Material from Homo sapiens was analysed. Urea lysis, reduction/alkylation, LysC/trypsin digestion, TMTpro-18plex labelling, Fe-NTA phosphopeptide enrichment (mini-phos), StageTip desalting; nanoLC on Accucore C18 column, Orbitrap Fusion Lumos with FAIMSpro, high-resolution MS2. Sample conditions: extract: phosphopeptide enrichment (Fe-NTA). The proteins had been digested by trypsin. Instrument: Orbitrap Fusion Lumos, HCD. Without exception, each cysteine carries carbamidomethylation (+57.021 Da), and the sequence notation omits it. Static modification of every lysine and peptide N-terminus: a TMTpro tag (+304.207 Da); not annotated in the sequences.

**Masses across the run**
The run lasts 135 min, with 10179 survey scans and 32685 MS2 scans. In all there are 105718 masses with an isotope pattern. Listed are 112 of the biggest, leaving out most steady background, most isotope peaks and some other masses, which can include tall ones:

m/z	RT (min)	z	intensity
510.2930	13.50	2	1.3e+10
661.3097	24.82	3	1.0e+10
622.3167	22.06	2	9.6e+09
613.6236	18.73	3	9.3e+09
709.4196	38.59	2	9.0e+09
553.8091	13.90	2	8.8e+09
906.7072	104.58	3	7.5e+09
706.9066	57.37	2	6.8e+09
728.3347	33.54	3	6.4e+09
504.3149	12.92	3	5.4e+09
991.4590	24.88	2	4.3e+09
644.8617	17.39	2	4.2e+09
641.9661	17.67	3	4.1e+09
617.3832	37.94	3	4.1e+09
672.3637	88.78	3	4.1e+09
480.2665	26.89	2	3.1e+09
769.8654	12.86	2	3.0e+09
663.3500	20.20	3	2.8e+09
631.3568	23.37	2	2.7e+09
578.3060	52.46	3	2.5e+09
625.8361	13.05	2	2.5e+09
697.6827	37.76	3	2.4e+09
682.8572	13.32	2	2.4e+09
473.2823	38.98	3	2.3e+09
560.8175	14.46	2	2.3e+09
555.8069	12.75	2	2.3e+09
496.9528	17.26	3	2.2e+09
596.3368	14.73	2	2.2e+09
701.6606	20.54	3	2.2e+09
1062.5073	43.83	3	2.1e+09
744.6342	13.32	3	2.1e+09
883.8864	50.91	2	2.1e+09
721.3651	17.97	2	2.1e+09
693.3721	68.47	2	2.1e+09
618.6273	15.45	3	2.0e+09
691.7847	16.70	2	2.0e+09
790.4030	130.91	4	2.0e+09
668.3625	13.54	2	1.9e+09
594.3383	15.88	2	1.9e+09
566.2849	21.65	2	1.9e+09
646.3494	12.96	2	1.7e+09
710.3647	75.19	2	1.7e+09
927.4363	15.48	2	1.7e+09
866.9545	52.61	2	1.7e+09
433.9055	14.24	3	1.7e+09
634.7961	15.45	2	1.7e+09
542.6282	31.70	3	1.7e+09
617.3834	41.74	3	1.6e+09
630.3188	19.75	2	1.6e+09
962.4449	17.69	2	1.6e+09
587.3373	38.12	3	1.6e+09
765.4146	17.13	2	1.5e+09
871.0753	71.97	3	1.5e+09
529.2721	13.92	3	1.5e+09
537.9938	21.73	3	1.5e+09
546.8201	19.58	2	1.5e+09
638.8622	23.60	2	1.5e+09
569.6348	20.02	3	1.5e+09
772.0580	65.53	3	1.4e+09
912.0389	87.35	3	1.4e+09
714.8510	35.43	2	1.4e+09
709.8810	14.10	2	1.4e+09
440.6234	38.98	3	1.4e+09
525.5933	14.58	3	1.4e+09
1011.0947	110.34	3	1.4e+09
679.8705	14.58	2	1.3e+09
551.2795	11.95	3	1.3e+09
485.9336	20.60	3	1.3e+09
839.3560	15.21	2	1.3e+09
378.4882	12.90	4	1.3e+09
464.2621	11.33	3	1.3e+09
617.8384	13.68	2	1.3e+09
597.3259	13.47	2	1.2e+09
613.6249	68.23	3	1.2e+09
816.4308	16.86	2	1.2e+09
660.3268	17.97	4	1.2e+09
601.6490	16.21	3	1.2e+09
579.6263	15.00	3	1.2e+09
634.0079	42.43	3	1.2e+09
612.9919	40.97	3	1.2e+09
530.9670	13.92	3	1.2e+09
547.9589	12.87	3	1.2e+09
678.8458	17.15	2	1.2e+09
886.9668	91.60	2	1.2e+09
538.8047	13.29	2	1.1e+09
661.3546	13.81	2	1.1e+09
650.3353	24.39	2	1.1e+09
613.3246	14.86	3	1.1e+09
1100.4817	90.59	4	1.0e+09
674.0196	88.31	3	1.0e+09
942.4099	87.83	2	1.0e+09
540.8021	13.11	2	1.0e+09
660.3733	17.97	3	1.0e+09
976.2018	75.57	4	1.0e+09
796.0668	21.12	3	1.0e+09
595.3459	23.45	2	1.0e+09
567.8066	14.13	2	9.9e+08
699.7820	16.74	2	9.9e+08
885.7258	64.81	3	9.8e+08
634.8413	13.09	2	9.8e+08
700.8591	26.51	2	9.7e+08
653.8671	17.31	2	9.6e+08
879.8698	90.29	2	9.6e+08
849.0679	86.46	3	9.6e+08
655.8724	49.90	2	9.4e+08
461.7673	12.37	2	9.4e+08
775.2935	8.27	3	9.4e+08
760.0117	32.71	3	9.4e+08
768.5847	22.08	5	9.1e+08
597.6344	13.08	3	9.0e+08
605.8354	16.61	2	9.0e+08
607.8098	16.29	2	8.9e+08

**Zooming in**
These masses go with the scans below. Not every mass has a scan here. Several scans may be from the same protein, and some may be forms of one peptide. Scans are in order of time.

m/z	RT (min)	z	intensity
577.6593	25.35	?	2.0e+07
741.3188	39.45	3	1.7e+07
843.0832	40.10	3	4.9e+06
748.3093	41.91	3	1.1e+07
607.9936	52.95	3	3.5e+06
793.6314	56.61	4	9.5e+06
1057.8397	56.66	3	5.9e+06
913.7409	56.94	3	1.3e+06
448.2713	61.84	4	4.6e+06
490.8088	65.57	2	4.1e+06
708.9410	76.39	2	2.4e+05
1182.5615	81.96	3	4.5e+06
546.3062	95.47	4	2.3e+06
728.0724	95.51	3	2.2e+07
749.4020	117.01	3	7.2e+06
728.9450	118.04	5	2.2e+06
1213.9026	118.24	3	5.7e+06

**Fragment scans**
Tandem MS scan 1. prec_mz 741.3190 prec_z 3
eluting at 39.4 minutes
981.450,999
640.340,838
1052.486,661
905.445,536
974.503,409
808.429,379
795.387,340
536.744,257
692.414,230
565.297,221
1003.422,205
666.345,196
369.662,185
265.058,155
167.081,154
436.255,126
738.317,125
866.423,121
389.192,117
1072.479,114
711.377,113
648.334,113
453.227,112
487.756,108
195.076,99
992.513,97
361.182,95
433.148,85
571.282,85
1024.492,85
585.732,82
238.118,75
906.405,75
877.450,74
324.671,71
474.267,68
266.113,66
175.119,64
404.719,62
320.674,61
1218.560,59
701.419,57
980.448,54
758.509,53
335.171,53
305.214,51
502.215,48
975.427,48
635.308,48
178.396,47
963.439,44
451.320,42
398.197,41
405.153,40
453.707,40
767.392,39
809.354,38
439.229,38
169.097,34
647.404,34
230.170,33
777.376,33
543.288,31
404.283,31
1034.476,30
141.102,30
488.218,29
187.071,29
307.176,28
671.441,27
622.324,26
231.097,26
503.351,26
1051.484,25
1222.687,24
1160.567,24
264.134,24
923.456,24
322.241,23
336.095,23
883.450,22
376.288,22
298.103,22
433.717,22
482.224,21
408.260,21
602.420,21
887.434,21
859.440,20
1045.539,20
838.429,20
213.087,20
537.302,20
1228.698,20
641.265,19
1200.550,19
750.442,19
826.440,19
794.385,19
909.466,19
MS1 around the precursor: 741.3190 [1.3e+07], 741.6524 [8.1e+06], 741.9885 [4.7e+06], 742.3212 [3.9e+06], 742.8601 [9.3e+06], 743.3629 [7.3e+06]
Ion assignments:
mz,ion
175.119,y1+ +R
361.182,y3+ +GE
474.267,y4+ +L
641.265,y5+ +S[+79.9663]
738.317,y6+ +P
369.662,y6++
809.354,y7+ +A
906.405,y8+ +P
453.707,y8++
585.732,y10++ +PS[+79.9663]
436.255,b1+ +M
565.297,b2+ +E
666.345,b3+ +T
795.387,b4+ +E
866.423,b5+ +A
981.450,b6+ +D
1052.486,b7+ +A
543.288,y5-H3PO4+
640.340,y6-H3PO4+
320.674,y6-H3PO4++
711.377,y7-H3PO4+
808.429,y8-H3PO4+
404.719,y8-H3PO4++
975.427,y9-H3PO4+
488.218,y9-H3PO4++
1072.479,y10-H3PO4+
536.744,y10-H3PO4++
648.334,b3-H2O+
777.376,b4-H2O+
963.439,b6-H2O+
1034.476,b7-H2O+
1218.560,b9-H3PO4+
408.260,a1+
537.302,a2+
767.392,a4+
838.429,a5+
1024.492,a7+
141.102,int(AP-CO)
169.097,int(AP)
187.071,int(AD)
213.087,int(ET-H2O)
231.097,int(ET)
265.058,int(PS[+79.9663])
336.095,int(APS[+79.9663])
433.148,int(APS[+79.9663]P)
305.214,intact tag
Candidate peptides:
#1 METEADAPS[+79.9663]PAPS[+79.9663]LGER (99%)

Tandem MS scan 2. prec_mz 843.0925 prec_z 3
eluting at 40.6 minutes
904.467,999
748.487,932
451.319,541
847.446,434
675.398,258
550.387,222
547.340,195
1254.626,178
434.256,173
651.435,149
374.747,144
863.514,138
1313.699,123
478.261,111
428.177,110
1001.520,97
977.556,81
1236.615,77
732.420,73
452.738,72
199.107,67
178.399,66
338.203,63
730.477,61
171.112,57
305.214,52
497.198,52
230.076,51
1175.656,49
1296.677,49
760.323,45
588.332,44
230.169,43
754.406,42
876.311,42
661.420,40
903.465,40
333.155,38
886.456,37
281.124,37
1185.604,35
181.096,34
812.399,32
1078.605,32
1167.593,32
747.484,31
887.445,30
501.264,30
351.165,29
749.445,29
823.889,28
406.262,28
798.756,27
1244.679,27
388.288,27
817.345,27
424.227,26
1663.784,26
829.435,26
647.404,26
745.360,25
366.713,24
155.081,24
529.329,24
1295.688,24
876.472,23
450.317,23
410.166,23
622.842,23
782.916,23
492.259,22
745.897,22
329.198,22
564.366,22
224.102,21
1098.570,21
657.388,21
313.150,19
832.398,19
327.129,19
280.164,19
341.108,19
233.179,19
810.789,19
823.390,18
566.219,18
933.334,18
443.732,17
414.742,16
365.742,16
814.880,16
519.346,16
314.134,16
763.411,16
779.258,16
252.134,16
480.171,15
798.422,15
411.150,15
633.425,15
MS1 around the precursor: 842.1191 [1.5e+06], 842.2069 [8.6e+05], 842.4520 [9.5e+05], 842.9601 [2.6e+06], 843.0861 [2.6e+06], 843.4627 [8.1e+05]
Ion assignments:
mz,ion
451.319,y1+ +K
550.387,y2+ +V
651.435,y3+ +T
748.487,y4+ +P
374.747,y4++
863.514,y5+ +D
977.556,y6+ +N
1078.605,y7+ +T
1175.656,y8+ +P
588.332,y8++
812.399,y12++
434.256,b1+ +E
547.340,b2+ +L
675.398,b3+ +Q
732.420,b4+ +G
847.446,b5+ +D
904.467,b6+ +G
1001.520,b7+ +P
1098.570,b8+ +P
1185.604,b9+ +S
633.425,y3-H2O+
730.477,y4-H2O+
365.742,y4-H2O++
1244.679,y9-H3PO4+
622.842,y9-H3PO4++
763.411,y12-H3PO4++
1663.784,y13-NH3+
832.398,y13-NH3++
529.329,b2-H2O+
657.388,b3-H2O+
829.435,b5-H2O+
886.456,b6-H2O+
887.445,b6-NH3+
1167.593,b9-H2O+
1254.626,b10-H3PO4+
406.262,a1+
519.346,a2+
647.404,a3+
876.472,a6+
155.081,int(GP)
171.112,int(PT-CO)
181.096,int(PT-H2O)
199.107,int(PT)
230.076,int(ND)
252.134,int(GPP)
313.150,int(PTN)
314.134,int(DPT)
327.129,int(NDP)
428.177,int(PTND)
305.214,intact tag
Candidate peptides:
#1 ELQGDGPPSS[+79.9663]PTNDPTVK (99%)

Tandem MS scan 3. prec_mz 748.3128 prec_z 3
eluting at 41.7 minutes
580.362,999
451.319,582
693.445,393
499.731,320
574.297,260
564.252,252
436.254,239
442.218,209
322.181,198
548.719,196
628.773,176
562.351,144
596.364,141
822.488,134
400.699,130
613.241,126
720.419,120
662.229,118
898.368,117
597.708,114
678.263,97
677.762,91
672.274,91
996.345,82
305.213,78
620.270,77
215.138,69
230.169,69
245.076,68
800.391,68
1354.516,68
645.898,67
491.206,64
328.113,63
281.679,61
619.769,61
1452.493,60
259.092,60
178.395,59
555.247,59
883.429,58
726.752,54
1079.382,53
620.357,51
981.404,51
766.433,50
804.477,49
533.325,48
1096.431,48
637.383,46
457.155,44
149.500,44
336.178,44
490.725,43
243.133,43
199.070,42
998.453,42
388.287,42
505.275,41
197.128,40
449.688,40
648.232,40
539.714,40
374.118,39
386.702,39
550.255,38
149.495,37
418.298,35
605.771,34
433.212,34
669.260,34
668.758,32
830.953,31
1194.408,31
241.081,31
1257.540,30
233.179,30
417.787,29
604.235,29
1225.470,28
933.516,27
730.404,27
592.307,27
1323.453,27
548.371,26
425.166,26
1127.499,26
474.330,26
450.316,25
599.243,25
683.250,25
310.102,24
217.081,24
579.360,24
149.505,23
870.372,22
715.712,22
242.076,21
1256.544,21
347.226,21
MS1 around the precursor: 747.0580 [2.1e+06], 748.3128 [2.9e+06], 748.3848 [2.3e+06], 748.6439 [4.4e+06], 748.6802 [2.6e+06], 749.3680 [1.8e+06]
Ion assignments:
mz,ion
451.319,y1+ +K
580.362,y2+ +E
693.445,y3+ +I
347.226,y3++
822.488,y4+ +E
436.254,b1+ +M
996.345,b5+
562.351,y2-H2O+
281.679,y2-H2O++
804.477,y4-H2O+
933.516,y5-H2O+
505.275,b2-H3PO4+
672.274,b3-H3PO4+
898.368,b5-H3PO4+
1079.382,b6-H3PO4+
1194.408,b7-H3PO4+
1323.453,b8-H3PO4+
1452.493,b9-H3PO4+
374.118,int(DEE)
305.213,intact tag
Candidate peptides:
#1 MS[+79.9663]S[+79.9663]PET[+79.9663]DEEIEK (95%)

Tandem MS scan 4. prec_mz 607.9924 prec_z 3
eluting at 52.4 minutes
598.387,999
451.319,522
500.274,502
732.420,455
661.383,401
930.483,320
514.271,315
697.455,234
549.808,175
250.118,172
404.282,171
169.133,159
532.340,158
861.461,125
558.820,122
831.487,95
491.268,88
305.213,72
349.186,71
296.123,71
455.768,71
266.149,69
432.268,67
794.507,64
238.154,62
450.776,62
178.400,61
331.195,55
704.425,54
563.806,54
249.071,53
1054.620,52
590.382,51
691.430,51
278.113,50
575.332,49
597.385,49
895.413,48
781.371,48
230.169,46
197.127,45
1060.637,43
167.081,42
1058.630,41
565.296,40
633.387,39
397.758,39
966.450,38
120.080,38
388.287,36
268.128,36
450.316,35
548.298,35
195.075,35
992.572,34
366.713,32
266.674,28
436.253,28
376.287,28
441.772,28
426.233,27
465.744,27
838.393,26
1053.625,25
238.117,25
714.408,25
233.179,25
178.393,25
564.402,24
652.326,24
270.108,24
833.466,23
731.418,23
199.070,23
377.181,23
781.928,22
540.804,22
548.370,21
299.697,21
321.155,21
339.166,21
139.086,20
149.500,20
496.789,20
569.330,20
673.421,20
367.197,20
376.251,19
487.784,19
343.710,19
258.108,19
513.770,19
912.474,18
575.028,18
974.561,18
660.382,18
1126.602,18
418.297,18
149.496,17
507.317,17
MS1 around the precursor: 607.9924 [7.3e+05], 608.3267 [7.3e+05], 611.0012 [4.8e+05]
Ion assignments:
mz,ion
451.319,y1+ +K
598.387,y2+ +F
299.697,y2++
697.455,y3+ +V
794.507,y4+ +P
397.758,y4++
404.282,b1+ +V
532.340,b2+ +Q
661.383,b3+ +E
732.420,b4+ +A
861.461,b5+ +E
432.268,y5-H3PO4++
992.572,y6-H3PO4+
496.789,y6-H3PO4++
714.408,b4-H2O+
930.483,b6-H3PO4+
1126.602,b8-H3PO4+
376.287,a1+
633.387,a3+
704.425,a4+
833.466,a5+
575.332,parent-H3PO4+++
169.133,int(PV-CO)
197.127,int(PV)
258.108,int(QE)
120.080,immonium F
305.213,intact tag
Candidate peptides:
#1 VQEAES[+79.9663]PVFK (99%)

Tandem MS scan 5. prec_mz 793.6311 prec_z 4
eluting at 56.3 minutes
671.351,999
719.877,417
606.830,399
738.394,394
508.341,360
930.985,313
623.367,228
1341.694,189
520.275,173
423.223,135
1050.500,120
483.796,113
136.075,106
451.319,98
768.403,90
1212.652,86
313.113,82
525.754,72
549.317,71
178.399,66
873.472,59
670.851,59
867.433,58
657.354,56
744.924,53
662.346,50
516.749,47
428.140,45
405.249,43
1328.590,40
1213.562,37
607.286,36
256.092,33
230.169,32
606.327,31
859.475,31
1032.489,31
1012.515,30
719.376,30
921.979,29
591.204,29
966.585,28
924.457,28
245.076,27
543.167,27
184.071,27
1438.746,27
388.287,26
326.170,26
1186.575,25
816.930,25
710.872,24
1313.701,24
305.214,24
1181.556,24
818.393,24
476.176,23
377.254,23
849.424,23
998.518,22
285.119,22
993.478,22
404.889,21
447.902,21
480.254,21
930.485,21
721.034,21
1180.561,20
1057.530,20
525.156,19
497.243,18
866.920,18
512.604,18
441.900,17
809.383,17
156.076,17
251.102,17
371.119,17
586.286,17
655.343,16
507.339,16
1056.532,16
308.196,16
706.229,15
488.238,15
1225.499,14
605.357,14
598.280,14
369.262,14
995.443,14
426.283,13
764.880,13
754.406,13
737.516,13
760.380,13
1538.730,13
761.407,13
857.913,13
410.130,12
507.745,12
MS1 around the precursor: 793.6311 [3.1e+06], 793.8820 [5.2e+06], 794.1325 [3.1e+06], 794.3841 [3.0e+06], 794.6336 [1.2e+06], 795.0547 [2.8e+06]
Ion assignments:
mz,ion
451.319,y1+ +K
508.341,y2+ +G
623.367,y3+ +D
738.394,y4+ +D
867.433,y5+ +E
924.457,y6+ +G
737.516,b1+ +K
369.262,b1++
426.283,b2++ +N
966.585,b3+ +D
483.796,b3++
549.317,b4++ +M
1212.652,b5+ +D
606.830,b5++
1341.694,b6+ +E
671.351,b6++
1438.746,b7+ +P
719.877,b7++
768.403,b8++ +P
816.930,b9++ +P
873.472,b10++ +L
930.985,b11++ +D
1012.515,b12++ +Y
605.357,y3-H2O+
849.424,y5-H2O+
993.478,y7-H3PO4+
497.243,y7-H3PO4++
1050.500,y8-H3PO4+
525.754,y8-H3PO4++
1213.562,y9-H3PO4+
607.286,y9-H3PO4++
1328.590,y10-H3PO4+
1538.730,y12-H3PO4+
818.393,y13-H3PO4++
866.920,y14-H3PO4++
662.346,b6-H2O++
710.872,b7-H2O++
921.979,b11-H2O++
1313.701,a6+
245.076,int(DE)
308.196,int(PPL)
326.170,int(PLD)
405.249,int(PPPL)
423.223,int(PPLD)
520.275,int(PPPLD)
586.286,int(PPLDY)
136.075,immonium Y
305.214,intact tag
Candidate peptides:
#1 KNDMDEPPPLDYGS[+79.9663]GEDDGK (99%)

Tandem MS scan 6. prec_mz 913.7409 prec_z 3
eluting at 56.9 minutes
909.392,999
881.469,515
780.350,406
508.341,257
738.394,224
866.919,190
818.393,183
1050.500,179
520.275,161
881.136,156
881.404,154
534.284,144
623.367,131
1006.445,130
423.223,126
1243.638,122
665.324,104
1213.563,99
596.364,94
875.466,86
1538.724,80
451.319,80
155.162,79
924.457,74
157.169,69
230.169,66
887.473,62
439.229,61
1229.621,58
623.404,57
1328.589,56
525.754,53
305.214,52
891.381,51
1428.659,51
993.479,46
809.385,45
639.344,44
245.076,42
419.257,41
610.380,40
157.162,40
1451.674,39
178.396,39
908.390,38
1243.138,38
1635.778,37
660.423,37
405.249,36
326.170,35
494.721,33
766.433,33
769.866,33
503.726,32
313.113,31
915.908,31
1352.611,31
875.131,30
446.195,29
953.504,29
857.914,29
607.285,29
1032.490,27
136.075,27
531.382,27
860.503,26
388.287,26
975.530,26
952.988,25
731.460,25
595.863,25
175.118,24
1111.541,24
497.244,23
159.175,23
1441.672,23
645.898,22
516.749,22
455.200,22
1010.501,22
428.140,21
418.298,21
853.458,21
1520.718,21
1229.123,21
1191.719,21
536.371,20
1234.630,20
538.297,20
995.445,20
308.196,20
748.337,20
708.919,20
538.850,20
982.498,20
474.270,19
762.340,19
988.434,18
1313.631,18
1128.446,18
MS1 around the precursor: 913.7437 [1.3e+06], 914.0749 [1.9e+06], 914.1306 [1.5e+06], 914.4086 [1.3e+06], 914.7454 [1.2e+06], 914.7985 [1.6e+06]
Relative to scan 5, this peptide measures about 432.29 Da lighter. Shared peaks include scan 5's y1+, y2+, y3+, y4+ and y6+. Shifted by that mass: that scan's b3+ to 534.284 (b2+ here), b5+ to 780.350 (b4+ here), b6+ to 909.392 (b5+ here), b7+ to 1006.445 (b6+ here).
Ion assignments:
mz,ion
451.319,y1+ +K
508.341,y2+ +G
623.367,y3+ +D
738.394,y4+ +D
924.457,y6+ +GE
915.908,y14++
419.257,b1+ +N
534.284,b2+ +D
665.324,b3+ +M
780.350,b4+ +D
909.392,b5+ +E
1006.445,b6+ +P
1313.631,b9+ +PPL
1428.659,b10+ +D
993.479,y7-H3PO4+
497.244,y7-H3PO4++
1050.500,y8-H3PO4+
525.754,y8-H3PO4++
1213.563,y9-H3PO4+
607.285,y9-H3PO4++
1328.589,y10-H3PO4+
1441.672,y11-H3PO4+
1538.724,y12-H3PO4+
769.866,y12-H3PO4++
1635.778,y13-H3PO4+
818.393,y13-H3PO4++
866.919,y14-H3PO4++
762.340,b4-H2O+
891.381,b5-H2O+
988.434,b6-H2O+
881.404,a5+
245.076,int(DE)
308.196,int(PPL)
326.170,int(PLD)
405.249,int(PPPL)
423.223,int(PPLD)
520.275,int(PPPLD)
136.075,immonium Y
305.214,intact tag
Candidate peptides:
#1 NDMDEPPPLDYGS[+79.9663]GEDDGK (99%)

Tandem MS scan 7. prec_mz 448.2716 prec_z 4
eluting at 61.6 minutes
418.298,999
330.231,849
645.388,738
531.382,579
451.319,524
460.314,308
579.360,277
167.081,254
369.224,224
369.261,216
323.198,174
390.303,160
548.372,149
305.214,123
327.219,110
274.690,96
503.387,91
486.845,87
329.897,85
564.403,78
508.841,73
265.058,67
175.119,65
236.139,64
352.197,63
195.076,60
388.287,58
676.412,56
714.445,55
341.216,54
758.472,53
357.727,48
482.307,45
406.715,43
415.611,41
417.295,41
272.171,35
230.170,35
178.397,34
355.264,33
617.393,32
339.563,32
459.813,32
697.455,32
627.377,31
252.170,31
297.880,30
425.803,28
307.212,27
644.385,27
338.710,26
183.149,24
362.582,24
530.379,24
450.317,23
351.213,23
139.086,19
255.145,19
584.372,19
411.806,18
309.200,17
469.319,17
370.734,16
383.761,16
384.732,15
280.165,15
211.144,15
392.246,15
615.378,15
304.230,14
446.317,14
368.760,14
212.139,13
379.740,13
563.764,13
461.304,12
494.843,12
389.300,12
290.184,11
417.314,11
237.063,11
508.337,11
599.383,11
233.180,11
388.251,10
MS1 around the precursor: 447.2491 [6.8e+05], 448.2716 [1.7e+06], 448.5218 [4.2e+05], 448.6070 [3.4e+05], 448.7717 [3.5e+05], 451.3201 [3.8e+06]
Ion assignments:
mz,ion
175.119,y1+ +R
272.171,y2+ +P
369.224,y3+ +P
482.307,y4+ +L
579.360,y5+ +P
290.184,y5++
676.412,y6+ +P
338.710,y6++
369.261,b1++ +K
425.803,b2++ +L
255.145,y2-NH3+
351.213,y3-H2O+
352.197,y3-NH3+
460.314,b3-H3PO4++
508.841,b4-H3PO4++
305.214,intact tag
Candidate peptides:
#1 KLS[+79.9663]PPPLPPR (99%)

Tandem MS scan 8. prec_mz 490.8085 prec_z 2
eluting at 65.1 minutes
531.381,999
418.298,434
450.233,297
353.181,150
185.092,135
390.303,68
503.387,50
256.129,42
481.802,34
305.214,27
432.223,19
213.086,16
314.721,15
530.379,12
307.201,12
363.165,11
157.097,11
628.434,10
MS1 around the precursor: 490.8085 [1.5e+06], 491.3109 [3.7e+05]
Ion assignments:
mz,ion
185.092,y2+ +S[-18.0106]P
256.129,y3+ +A
353.181,y4+ +P
450.233,y5+ +P
418.298,b1+ +L
531.381,b2+ +L
628.434,b3+ +P
432.223,y5-H2O+
390.303,a1+
503.387,a2+
481.802,parent-H2O++
305.214,intact tag
Candidate peptides:
#1 LLPPAS[-18.0106]P (70%)
#2 LIPPAS[-18.0106]P (5%)
#3 ILPPAS[-18.0106]P (5%)

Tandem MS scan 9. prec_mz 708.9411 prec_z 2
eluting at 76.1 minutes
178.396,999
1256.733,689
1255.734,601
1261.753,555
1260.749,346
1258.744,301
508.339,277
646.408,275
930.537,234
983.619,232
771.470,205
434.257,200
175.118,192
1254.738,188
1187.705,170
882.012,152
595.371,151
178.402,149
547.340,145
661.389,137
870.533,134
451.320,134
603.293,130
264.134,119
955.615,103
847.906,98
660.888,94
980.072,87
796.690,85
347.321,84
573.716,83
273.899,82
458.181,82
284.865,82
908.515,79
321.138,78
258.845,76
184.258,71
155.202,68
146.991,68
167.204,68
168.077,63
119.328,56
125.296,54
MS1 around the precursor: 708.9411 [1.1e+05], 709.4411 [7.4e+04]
Ion assignments:
mz,ion
175.118,y1+ +R
771.470,y7+
870.533,y8+ +V
983.619,y9+ +I
434.257,b1+ +E
547.340,b2+ +I
646.408,b3+ +V
955.615,b6+ +PVL
Candidate peptides:
#1 EIVPVLVSTR (85%)

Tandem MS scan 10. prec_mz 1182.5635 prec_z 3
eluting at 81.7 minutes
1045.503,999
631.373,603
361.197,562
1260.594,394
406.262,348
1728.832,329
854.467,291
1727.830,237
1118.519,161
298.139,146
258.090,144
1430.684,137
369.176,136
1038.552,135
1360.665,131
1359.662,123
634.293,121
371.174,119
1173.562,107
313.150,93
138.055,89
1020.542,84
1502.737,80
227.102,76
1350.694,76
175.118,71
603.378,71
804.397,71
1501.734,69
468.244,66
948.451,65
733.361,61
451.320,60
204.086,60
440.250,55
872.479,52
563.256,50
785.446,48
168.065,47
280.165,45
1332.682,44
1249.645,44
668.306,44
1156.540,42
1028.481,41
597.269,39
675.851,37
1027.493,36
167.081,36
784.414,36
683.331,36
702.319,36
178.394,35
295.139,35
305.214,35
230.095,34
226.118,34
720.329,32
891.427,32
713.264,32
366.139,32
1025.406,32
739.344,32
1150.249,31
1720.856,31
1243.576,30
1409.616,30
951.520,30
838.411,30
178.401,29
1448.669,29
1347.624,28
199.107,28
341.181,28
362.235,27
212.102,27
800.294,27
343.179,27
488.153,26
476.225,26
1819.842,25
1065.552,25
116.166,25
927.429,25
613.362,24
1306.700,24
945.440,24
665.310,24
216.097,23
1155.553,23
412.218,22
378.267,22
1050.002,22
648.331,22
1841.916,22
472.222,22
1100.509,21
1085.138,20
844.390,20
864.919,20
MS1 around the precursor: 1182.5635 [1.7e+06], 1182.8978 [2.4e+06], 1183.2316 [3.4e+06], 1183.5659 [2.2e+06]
Ion assignments:
mz,ion
175.118,y1+ +R
361.197,y2+ +W
476.225,y3+ +D
563.256,y4+ +S
634.293,y5+ +A
733.361,y6+ +V
804.397,y7+ +A
891.427,y8+ +S
948.451,y9+ +G
1045.503,y10+ +P
1173.562,y11+ +Q
1260.594,y12+ +S
1359.662,y13+ +V
1501.734,y15+ +AA
1727.830,y17+ +PE
1409.616,y27++
406.262,b1+ +T
631.373,b3+ +PQ
785.446,b5+ +PG
872.479,b6+ +S
1347.624,b10+
1448.669,b11+ +T
1027.493,y10-H2O+
1028.481,y10-NH3+
1155.553,y11-H2O+
1156.540,y11-NH3+
1243.576,y12-NH3+
613.362,b3-H2O+
854.467,b6-H2O+
951.520,b7-H2O+
1038.552,b8-H3PO4+
1118.519,b8-H2O+
1249.645,b10-H3PO4+
1350.694,b11-H3PO4+
1720.856,b14-H3PO4+
378.267,a1+
603.378,a3+
199.107,int(TP)
212.102,int(PN)
216.097,int(NT)
226.118,int(PQ)
227.102,int(PE)
230.095,int(PC-CO)
258.090,int(PC)
295.139,int(PNT-H2O)
298.139,int(PEA)
313.150,int(PNT)
369.176,int(PEAA)
371.174,int(PCL)
412.218,int(VSQP)
468.244,int(PEAAV)
472.222,int(TPCL)
597.269,int(PCLPE)
668.306,int(PCLPEA)
305.214,intact tag
1360.665,y13+ iso1
1502.737,y15+ iso1
1728.832,y17+ iso1
Candidate peptides:
#1 TPQPGSPS[+79.9663]PNTPCLPEAAVSQPGSAVASDWR (75%)
#2 TPQPGS[+79.9663]PSPNTPCLPEAAVSQPGSAVASDWR (25%)

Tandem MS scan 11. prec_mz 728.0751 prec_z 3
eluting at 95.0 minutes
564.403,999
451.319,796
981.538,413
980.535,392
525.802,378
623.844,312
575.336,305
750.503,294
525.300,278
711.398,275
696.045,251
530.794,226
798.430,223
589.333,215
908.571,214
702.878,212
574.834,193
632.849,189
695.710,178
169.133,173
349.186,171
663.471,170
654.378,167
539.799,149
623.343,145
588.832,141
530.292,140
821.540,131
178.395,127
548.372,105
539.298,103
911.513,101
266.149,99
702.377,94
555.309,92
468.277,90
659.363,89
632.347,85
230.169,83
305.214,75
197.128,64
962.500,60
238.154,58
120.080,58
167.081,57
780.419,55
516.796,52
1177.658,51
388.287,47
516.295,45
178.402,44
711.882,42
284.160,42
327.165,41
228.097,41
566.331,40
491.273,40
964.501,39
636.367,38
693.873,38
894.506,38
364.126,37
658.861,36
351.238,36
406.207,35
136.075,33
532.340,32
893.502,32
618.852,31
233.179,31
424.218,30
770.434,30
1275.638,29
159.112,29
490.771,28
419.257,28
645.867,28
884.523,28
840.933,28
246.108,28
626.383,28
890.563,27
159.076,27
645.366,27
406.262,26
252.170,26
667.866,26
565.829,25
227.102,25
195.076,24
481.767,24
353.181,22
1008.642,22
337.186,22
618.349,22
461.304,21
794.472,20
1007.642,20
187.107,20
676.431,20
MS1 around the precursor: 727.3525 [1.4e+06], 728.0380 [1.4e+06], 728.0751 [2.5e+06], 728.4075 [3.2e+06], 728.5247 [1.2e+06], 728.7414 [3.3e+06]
Ion assignments:
mz,ion
451.319,y1+ +K
564.403,y2+ +L
663.471,y3+ +V
750.503,y4+ +S
821.540,y5+ +A
908.571,y6+ +S
1007.642,y7+ +V
468.277,b1+ +Y
555.309,b2+ +S
654.378,b3+ +V
711.398,b4+ +G
798.430,b5+ +S
911.513,b6+ +L
890.563,y6-H2O+
636.367,b3-H2O+
780.419,b5-H2O+
893.502,b6-H2O+
980.535,b7-H3PO4+
626.383,a3+
770.434,a5+
228.097,int(SAS-H2O)
246.108,int(SAS)
266.149,int(PVS-H2O)
284.160,int(PVS)
364.126,int(S[+79.9663]PV)
136.075,immonium Y
305.214,intact tag
981.538,b7-H3PO4+ iso1
1008.642,y7+ iso1
Candidate peptides:
#1 YSVGSLS[+79.9663]PVSASVLK (99%)

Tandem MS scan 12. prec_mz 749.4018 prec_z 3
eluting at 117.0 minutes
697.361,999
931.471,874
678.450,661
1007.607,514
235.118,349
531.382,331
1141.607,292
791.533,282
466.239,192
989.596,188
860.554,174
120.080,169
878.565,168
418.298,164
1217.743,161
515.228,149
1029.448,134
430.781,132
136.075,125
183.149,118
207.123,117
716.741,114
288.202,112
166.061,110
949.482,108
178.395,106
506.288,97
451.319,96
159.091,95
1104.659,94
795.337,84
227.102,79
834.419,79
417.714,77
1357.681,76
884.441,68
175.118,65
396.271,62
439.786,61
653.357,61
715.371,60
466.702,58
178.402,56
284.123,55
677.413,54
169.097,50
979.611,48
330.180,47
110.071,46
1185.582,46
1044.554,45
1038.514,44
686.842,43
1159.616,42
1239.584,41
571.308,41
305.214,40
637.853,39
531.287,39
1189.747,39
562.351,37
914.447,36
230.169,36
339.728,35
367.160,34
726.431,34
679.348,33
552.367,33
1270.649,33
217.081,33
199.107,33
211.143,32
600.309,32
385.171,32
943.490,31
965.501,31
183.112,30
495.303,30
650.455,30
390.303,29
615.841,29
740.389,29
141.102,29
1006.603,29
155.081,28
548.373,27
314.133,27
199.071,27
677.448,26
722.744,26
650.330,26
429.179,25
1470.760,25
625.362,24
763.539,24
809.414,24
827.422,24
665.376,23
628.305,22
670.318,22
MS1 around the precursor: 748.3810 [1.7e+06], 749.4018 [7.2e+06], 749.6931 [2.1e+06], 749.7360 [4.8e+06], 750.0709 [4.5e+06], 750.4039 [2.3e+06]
Ion assignments:
mz,ion
175.118,y1+ +R
288.202,y2+ +L
531.287,y4+ +NE
795.337,y6+ +PS[+79.9663]
466.702,y7++ +H
1029.448,y8+ +P
515.228,y8++
1239.584,y10+ +PI
418.298,b1+ +L
531.382,b2+ +L
678.450,b3+ +F
791.533,b4+ +I
878.565,b5+ +S
1007.607,b6+ +E
1104.659,b7+ +P
1217.743,b8+ +I
726.431,b10++ +PH
600.309,y5-H3PO4+
697.361,y6-H3PO4+
834.419,y7-H3PO4+
417.714,y7-H3PO4++
931.471,y8-H3PO4+
466.239,y8-H3PO4++
1044.554,y9-H3PO4+
1141.607,y10-H3PO4+
571.308,y10-H3PO4++
1270.649,y11-H3PO4+
1357.681,y12-H3PO4+
679.348,y12-H3PO4++
1470.760,y13-H3PO4+
809.414,y14-H3PO4++
860.554,b5-H2O+
989.596,b6-H2O+
390.303,a1+
650.455,a3+
763.539,a4+
979.611,a6+
1189.747,a8+
716.741,parent-H3PO4+++
183.149,int(PI-CO)
199.071,int(SE-H2O)
199.107,int(EP-CO)
207.123,int(PH-CO)
211.143,int(PI)
217.081,int(SE)
227.102,int(EP)
235.118,int(PH)
314.133,int(SEP)
110.071,immonium H
120.080,immonium F
305.214,intact tag
Candidate peptides:
#1 LLFISEPIPHPS[+79.9663]NELR (99%)

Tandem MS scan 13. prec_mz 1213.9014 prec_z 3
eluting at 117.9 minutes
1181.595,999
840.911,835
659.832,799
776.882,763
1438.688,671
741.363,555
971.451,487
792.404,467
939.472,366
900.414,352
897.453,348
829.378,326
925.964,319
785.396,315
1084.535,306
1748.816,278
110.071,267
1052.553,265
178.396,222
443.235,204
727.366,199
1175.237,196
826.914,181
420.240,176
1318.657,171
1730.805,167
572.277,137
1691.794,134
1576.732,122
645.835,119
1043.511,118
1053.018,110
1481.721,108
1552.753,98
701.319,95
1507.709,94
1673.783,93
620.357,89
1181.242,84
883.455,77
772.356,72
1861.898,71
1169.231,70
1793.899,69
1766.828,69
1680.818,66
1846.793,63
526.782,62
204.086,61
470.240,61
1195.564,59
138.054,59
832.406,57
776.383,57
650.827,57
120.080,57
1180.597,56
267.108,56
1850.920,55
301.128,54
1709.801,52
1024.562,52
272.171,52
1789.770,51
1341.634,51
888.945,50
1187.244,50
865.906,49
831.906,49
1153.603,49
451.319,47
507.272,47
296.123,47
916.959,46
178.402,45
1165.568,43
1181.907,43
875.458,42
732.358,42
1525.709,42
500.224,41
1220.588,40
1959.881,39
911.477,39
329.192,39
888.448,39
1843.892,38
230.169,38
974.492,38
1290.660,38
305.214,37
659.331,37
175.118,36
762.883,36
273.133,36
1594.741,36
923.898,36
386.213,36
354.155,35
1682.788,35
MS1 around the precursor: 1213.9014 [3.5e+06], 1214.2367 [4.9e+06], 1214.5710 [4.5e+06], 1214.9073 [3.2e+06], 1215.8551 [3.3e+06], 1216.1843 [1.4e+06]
Ion assignments:
mz,ion
175.118,y1+ +R
272.171,y2+ +P
329.192,y3+ +G
386.213,y4+ +G
443.235,y5+ +G
572.277,y6+ +E
701.319,y7+ +E
772.356,y8+ +A
829.378,y9+ +G
900.414,y10+ +A
971.451,y11+ +A
1084.535,y12+ +L
1341.634,y14+ +EQ
1438.688,y15+ +P
1789.770,y18+ +PSS[+79.9663]
1846.793,y19+ +G
923.898,y19++
1959.881,y20+ +L
420.240,b1+ +D
507.272,b2+ +S
620.357,b3+ +L
792.404,b5+ +GD
939.472,b6+ +F
1052.553,b7+ +I
1181.595,b8+ +E
1318.657,b9+ +H
659.832,b9++
1481.721,b10+ +Y
741.363,b10++
1552.753,b11+ +A
776.882,b11++
1680.818,b12+ +Q
840.911,b12++
1793.899,b13+ +L
897.453,b13++
1850.920,b14+ +G
925.964,b14++
974.492,b15++ +P
1195.564,y13-NH3+
1507.709,y16-H3PO4+
1594.741,y17-H3PO4+
1691.794,y18-H3PO4+
1748.816,y19-H3PO4+
1861.898,y20-H3PO4+
650.827,b9-H2O++
732.358,b10-H2O++
831.906,b12-H2O++
888.448,b13-H2O++
888.945,b13-NH3++
916.959,b14-H2O++
1165.568,b19-H3PO4++
1525.709,b26-H2O++
911.477,a6+
1024.562,a7+
1153.603,a8+
1290.660,a9+
1181.242,parent-H3PO4+++
267.108,int(EH)
273.133,int(HY-CO)
301.128,int(HY)
500.224,int(HYAQ)
110.071,immonium H
120.080,immonium F
305.214,intact tag
832.406,b12-H2O++ iso1
Candidate peptides:
#1 DSLGDFIEHYAQLGPSS[+79.9663]PEQLAAGAEEGGGPR (80%)
#2 DSLGDFIEHYAQLGPS[+79.9663]SPEQLAAGAEEGGGPR (20%)

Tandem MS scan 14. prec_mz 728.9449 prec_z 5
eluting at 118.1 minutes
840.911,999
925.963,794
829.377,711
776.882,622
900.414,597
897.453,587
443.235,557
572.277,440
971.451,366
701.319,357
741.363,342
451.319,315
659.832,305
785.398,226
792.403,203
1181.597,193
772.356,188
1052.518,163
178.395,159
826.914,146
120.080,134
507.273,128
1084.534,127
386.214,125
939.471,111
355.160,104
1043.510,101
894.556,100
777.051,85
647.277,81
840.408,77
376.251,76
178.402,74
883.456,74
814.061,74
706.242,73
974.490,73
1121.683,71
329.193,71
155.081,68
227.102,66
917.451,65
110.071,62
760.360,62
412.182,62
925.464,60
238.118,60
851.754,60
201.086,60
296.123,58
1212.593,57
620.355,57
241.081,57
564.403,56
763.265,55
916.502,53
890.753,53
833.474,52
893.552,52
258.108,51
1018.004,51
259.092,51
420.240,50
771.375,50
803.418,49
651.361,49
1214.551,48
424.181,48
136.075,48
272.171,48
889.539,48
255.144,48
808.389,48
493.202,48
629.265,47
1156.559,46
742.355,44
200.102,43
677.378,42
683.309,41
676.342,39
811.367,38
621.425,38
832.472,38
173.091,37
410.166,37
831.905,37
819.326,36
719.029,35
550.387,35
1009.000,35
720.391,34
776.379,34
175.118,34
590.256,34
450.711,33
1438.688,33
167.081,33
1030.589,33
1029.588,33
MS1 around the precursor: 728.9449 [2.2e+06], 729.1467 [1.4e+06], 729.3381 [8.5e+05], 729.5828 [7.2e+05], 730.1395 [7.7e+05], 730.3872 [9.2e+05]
Ion assignments:
mz,ion
175.118,y1+ +R
272.171,y2+ +P
329.193,y3+ +G
386.214,y4+ +G
443.235,y5+ +G
572.277,y6+ +E
701.319,y7+ +E
772.356,y8+ +A
829.377,y9+ +G
900.414,y10+ +A
450.711,y10++
971.451,y11+ +A
1084.534,y12+ +L
1212.593,y13+ +Q
1438.688,y15+ +PE
420.240,b1+ +D
507.273,b2+ +S
620.355,b3+ +L
677.378,b4+ +G
792.403,b5+ +D
939.471,b6+ +F
1181.597,b8+ +IE
659.832,b9++ +H
741.363,b10++ +Y
776.882,b11++ +A
840.911,b12++ +Q
897.453,b13++ +L
925.963,b14++ +G
974.490,b15++ +P
1018.004,b16++ +S
1214.551,b19++ +S[+79.9663]PE
255.144,y2-NH3+
683.309,y7-H2O+
811.367,y9-H2O+
831.905,b12-H2O++
917.451,b14-NH3++
1009.000,b16-H2O++
1052.518,b17-H3PO4++
155.081,int(GP)
173.091,int(AE-CO)
200.102,int(AQ)
201.086,int(AE)
227.102,int(PE)
241.081,int(EE-H2O)
258.108,int(EQ)
259.092,int(EE)
355.160,int(PEQ)
706.242,int(PSS[+79.9663]PEQ)
110.071,immonium H
120.080,immonium F
136.075,immonium Y
Candidate peptides:
#1 DSLGDFIEHYAQLGPSS[+79.9663]PEQLAAGAEEGGGPR as its M+1 isotope (90%)
#2 DSLGDFIEHYAQLGPS[+79.9663]SPEQLAAGAEEGGGPR as its M+1 isotope (10%)

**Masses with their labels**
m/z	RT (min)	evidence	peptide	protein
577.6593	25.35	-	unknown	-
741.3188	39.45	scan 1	METEADAPS[+79.9663]PAPS[+79.9663]LGER	CHD3
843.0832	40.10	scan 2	ELQGDGPPSS[+79.9663]PTNDPTVK	CHD3
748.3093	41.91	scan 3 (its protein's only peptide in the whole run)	MS[+79.9663]S[+79.9663]PET[+79.9663]DEEIEK	ABRAXAS1 (rests on one peptide)
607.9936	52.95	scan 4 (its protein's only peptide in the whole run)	VQEAES[+79.9663]PVFK	SLC20A2 (rests on one peptide)
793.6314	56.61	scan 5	KNDMDEPPPLDYGS[+79.9663]GEDDGK	CHD3
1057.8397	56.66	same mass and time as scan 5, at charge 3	KNDMDEPPPLDYGS[+79.9663]GEDDGK	CHD3
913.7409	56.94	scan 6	NDMDEPPPLDYGS[+79.9663]GEDDGK	CHD3
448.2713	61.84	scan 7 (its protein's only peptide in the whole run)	KLS[+79.9663]PPPLPPR	PIK3C2B (rests on one peptide)
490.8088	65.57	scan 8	LLPPAS[-18.0106]P (I or L uncertain)	TELO2 (or a close relative)
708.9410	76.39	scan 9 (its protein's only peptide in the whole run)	EIVPVLVSTR	ACAT2 (rests on one peptide)
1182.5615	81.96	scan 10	TPQPGSPS[+79.9663]PNTPCLPEAAVSQPGSAVASDWR (site uncertain)	TELO2
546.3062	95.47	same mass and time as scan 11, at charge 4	YSVGSLS[+79.9663]PVSASVLK	DBF4
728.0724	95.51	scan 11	YSVGSLS[+79.9663]PVSASVLK	DBF4
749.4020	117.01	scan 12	LLFISEPIPHPS[+79.9663]NELR	DBF4
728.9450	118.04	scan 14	DSLGDFIEHYAQLGPSS[+79.9663]PEQLAAGAEEGGGPR as its M+1 isotope (site uncertain)	PURB
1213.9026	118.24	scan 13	DSLGDFIEHYAQLGPSS[+79.9663]PEQLAAGAEEGGGPR (site uncertain)	PURB

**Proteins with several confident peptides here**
- Scans 1, 2, 5 and 6: 4 peptides of Chromodomain-helicase-DNA-binding protein 3 (CHD3, Q12873). These scans cover residues 584-603, 704-721 and 1593-1609 of its 2000 residues.
- Scans 8 and 10: 2 peptides of Telomere length regulation protein TEL2 homolog (TELO2, Q9Y4R8). These scans cover residues 632-662 and 831-837 of its 837 residues. 1 of the peptides could also come from a close relative.
- Scans 11 and 12: 2 peptides of Protein DBF4 homolog A (DBF4, Q9UBU7). These scans cover residues 353-367 and 409-424 of its 674 residues.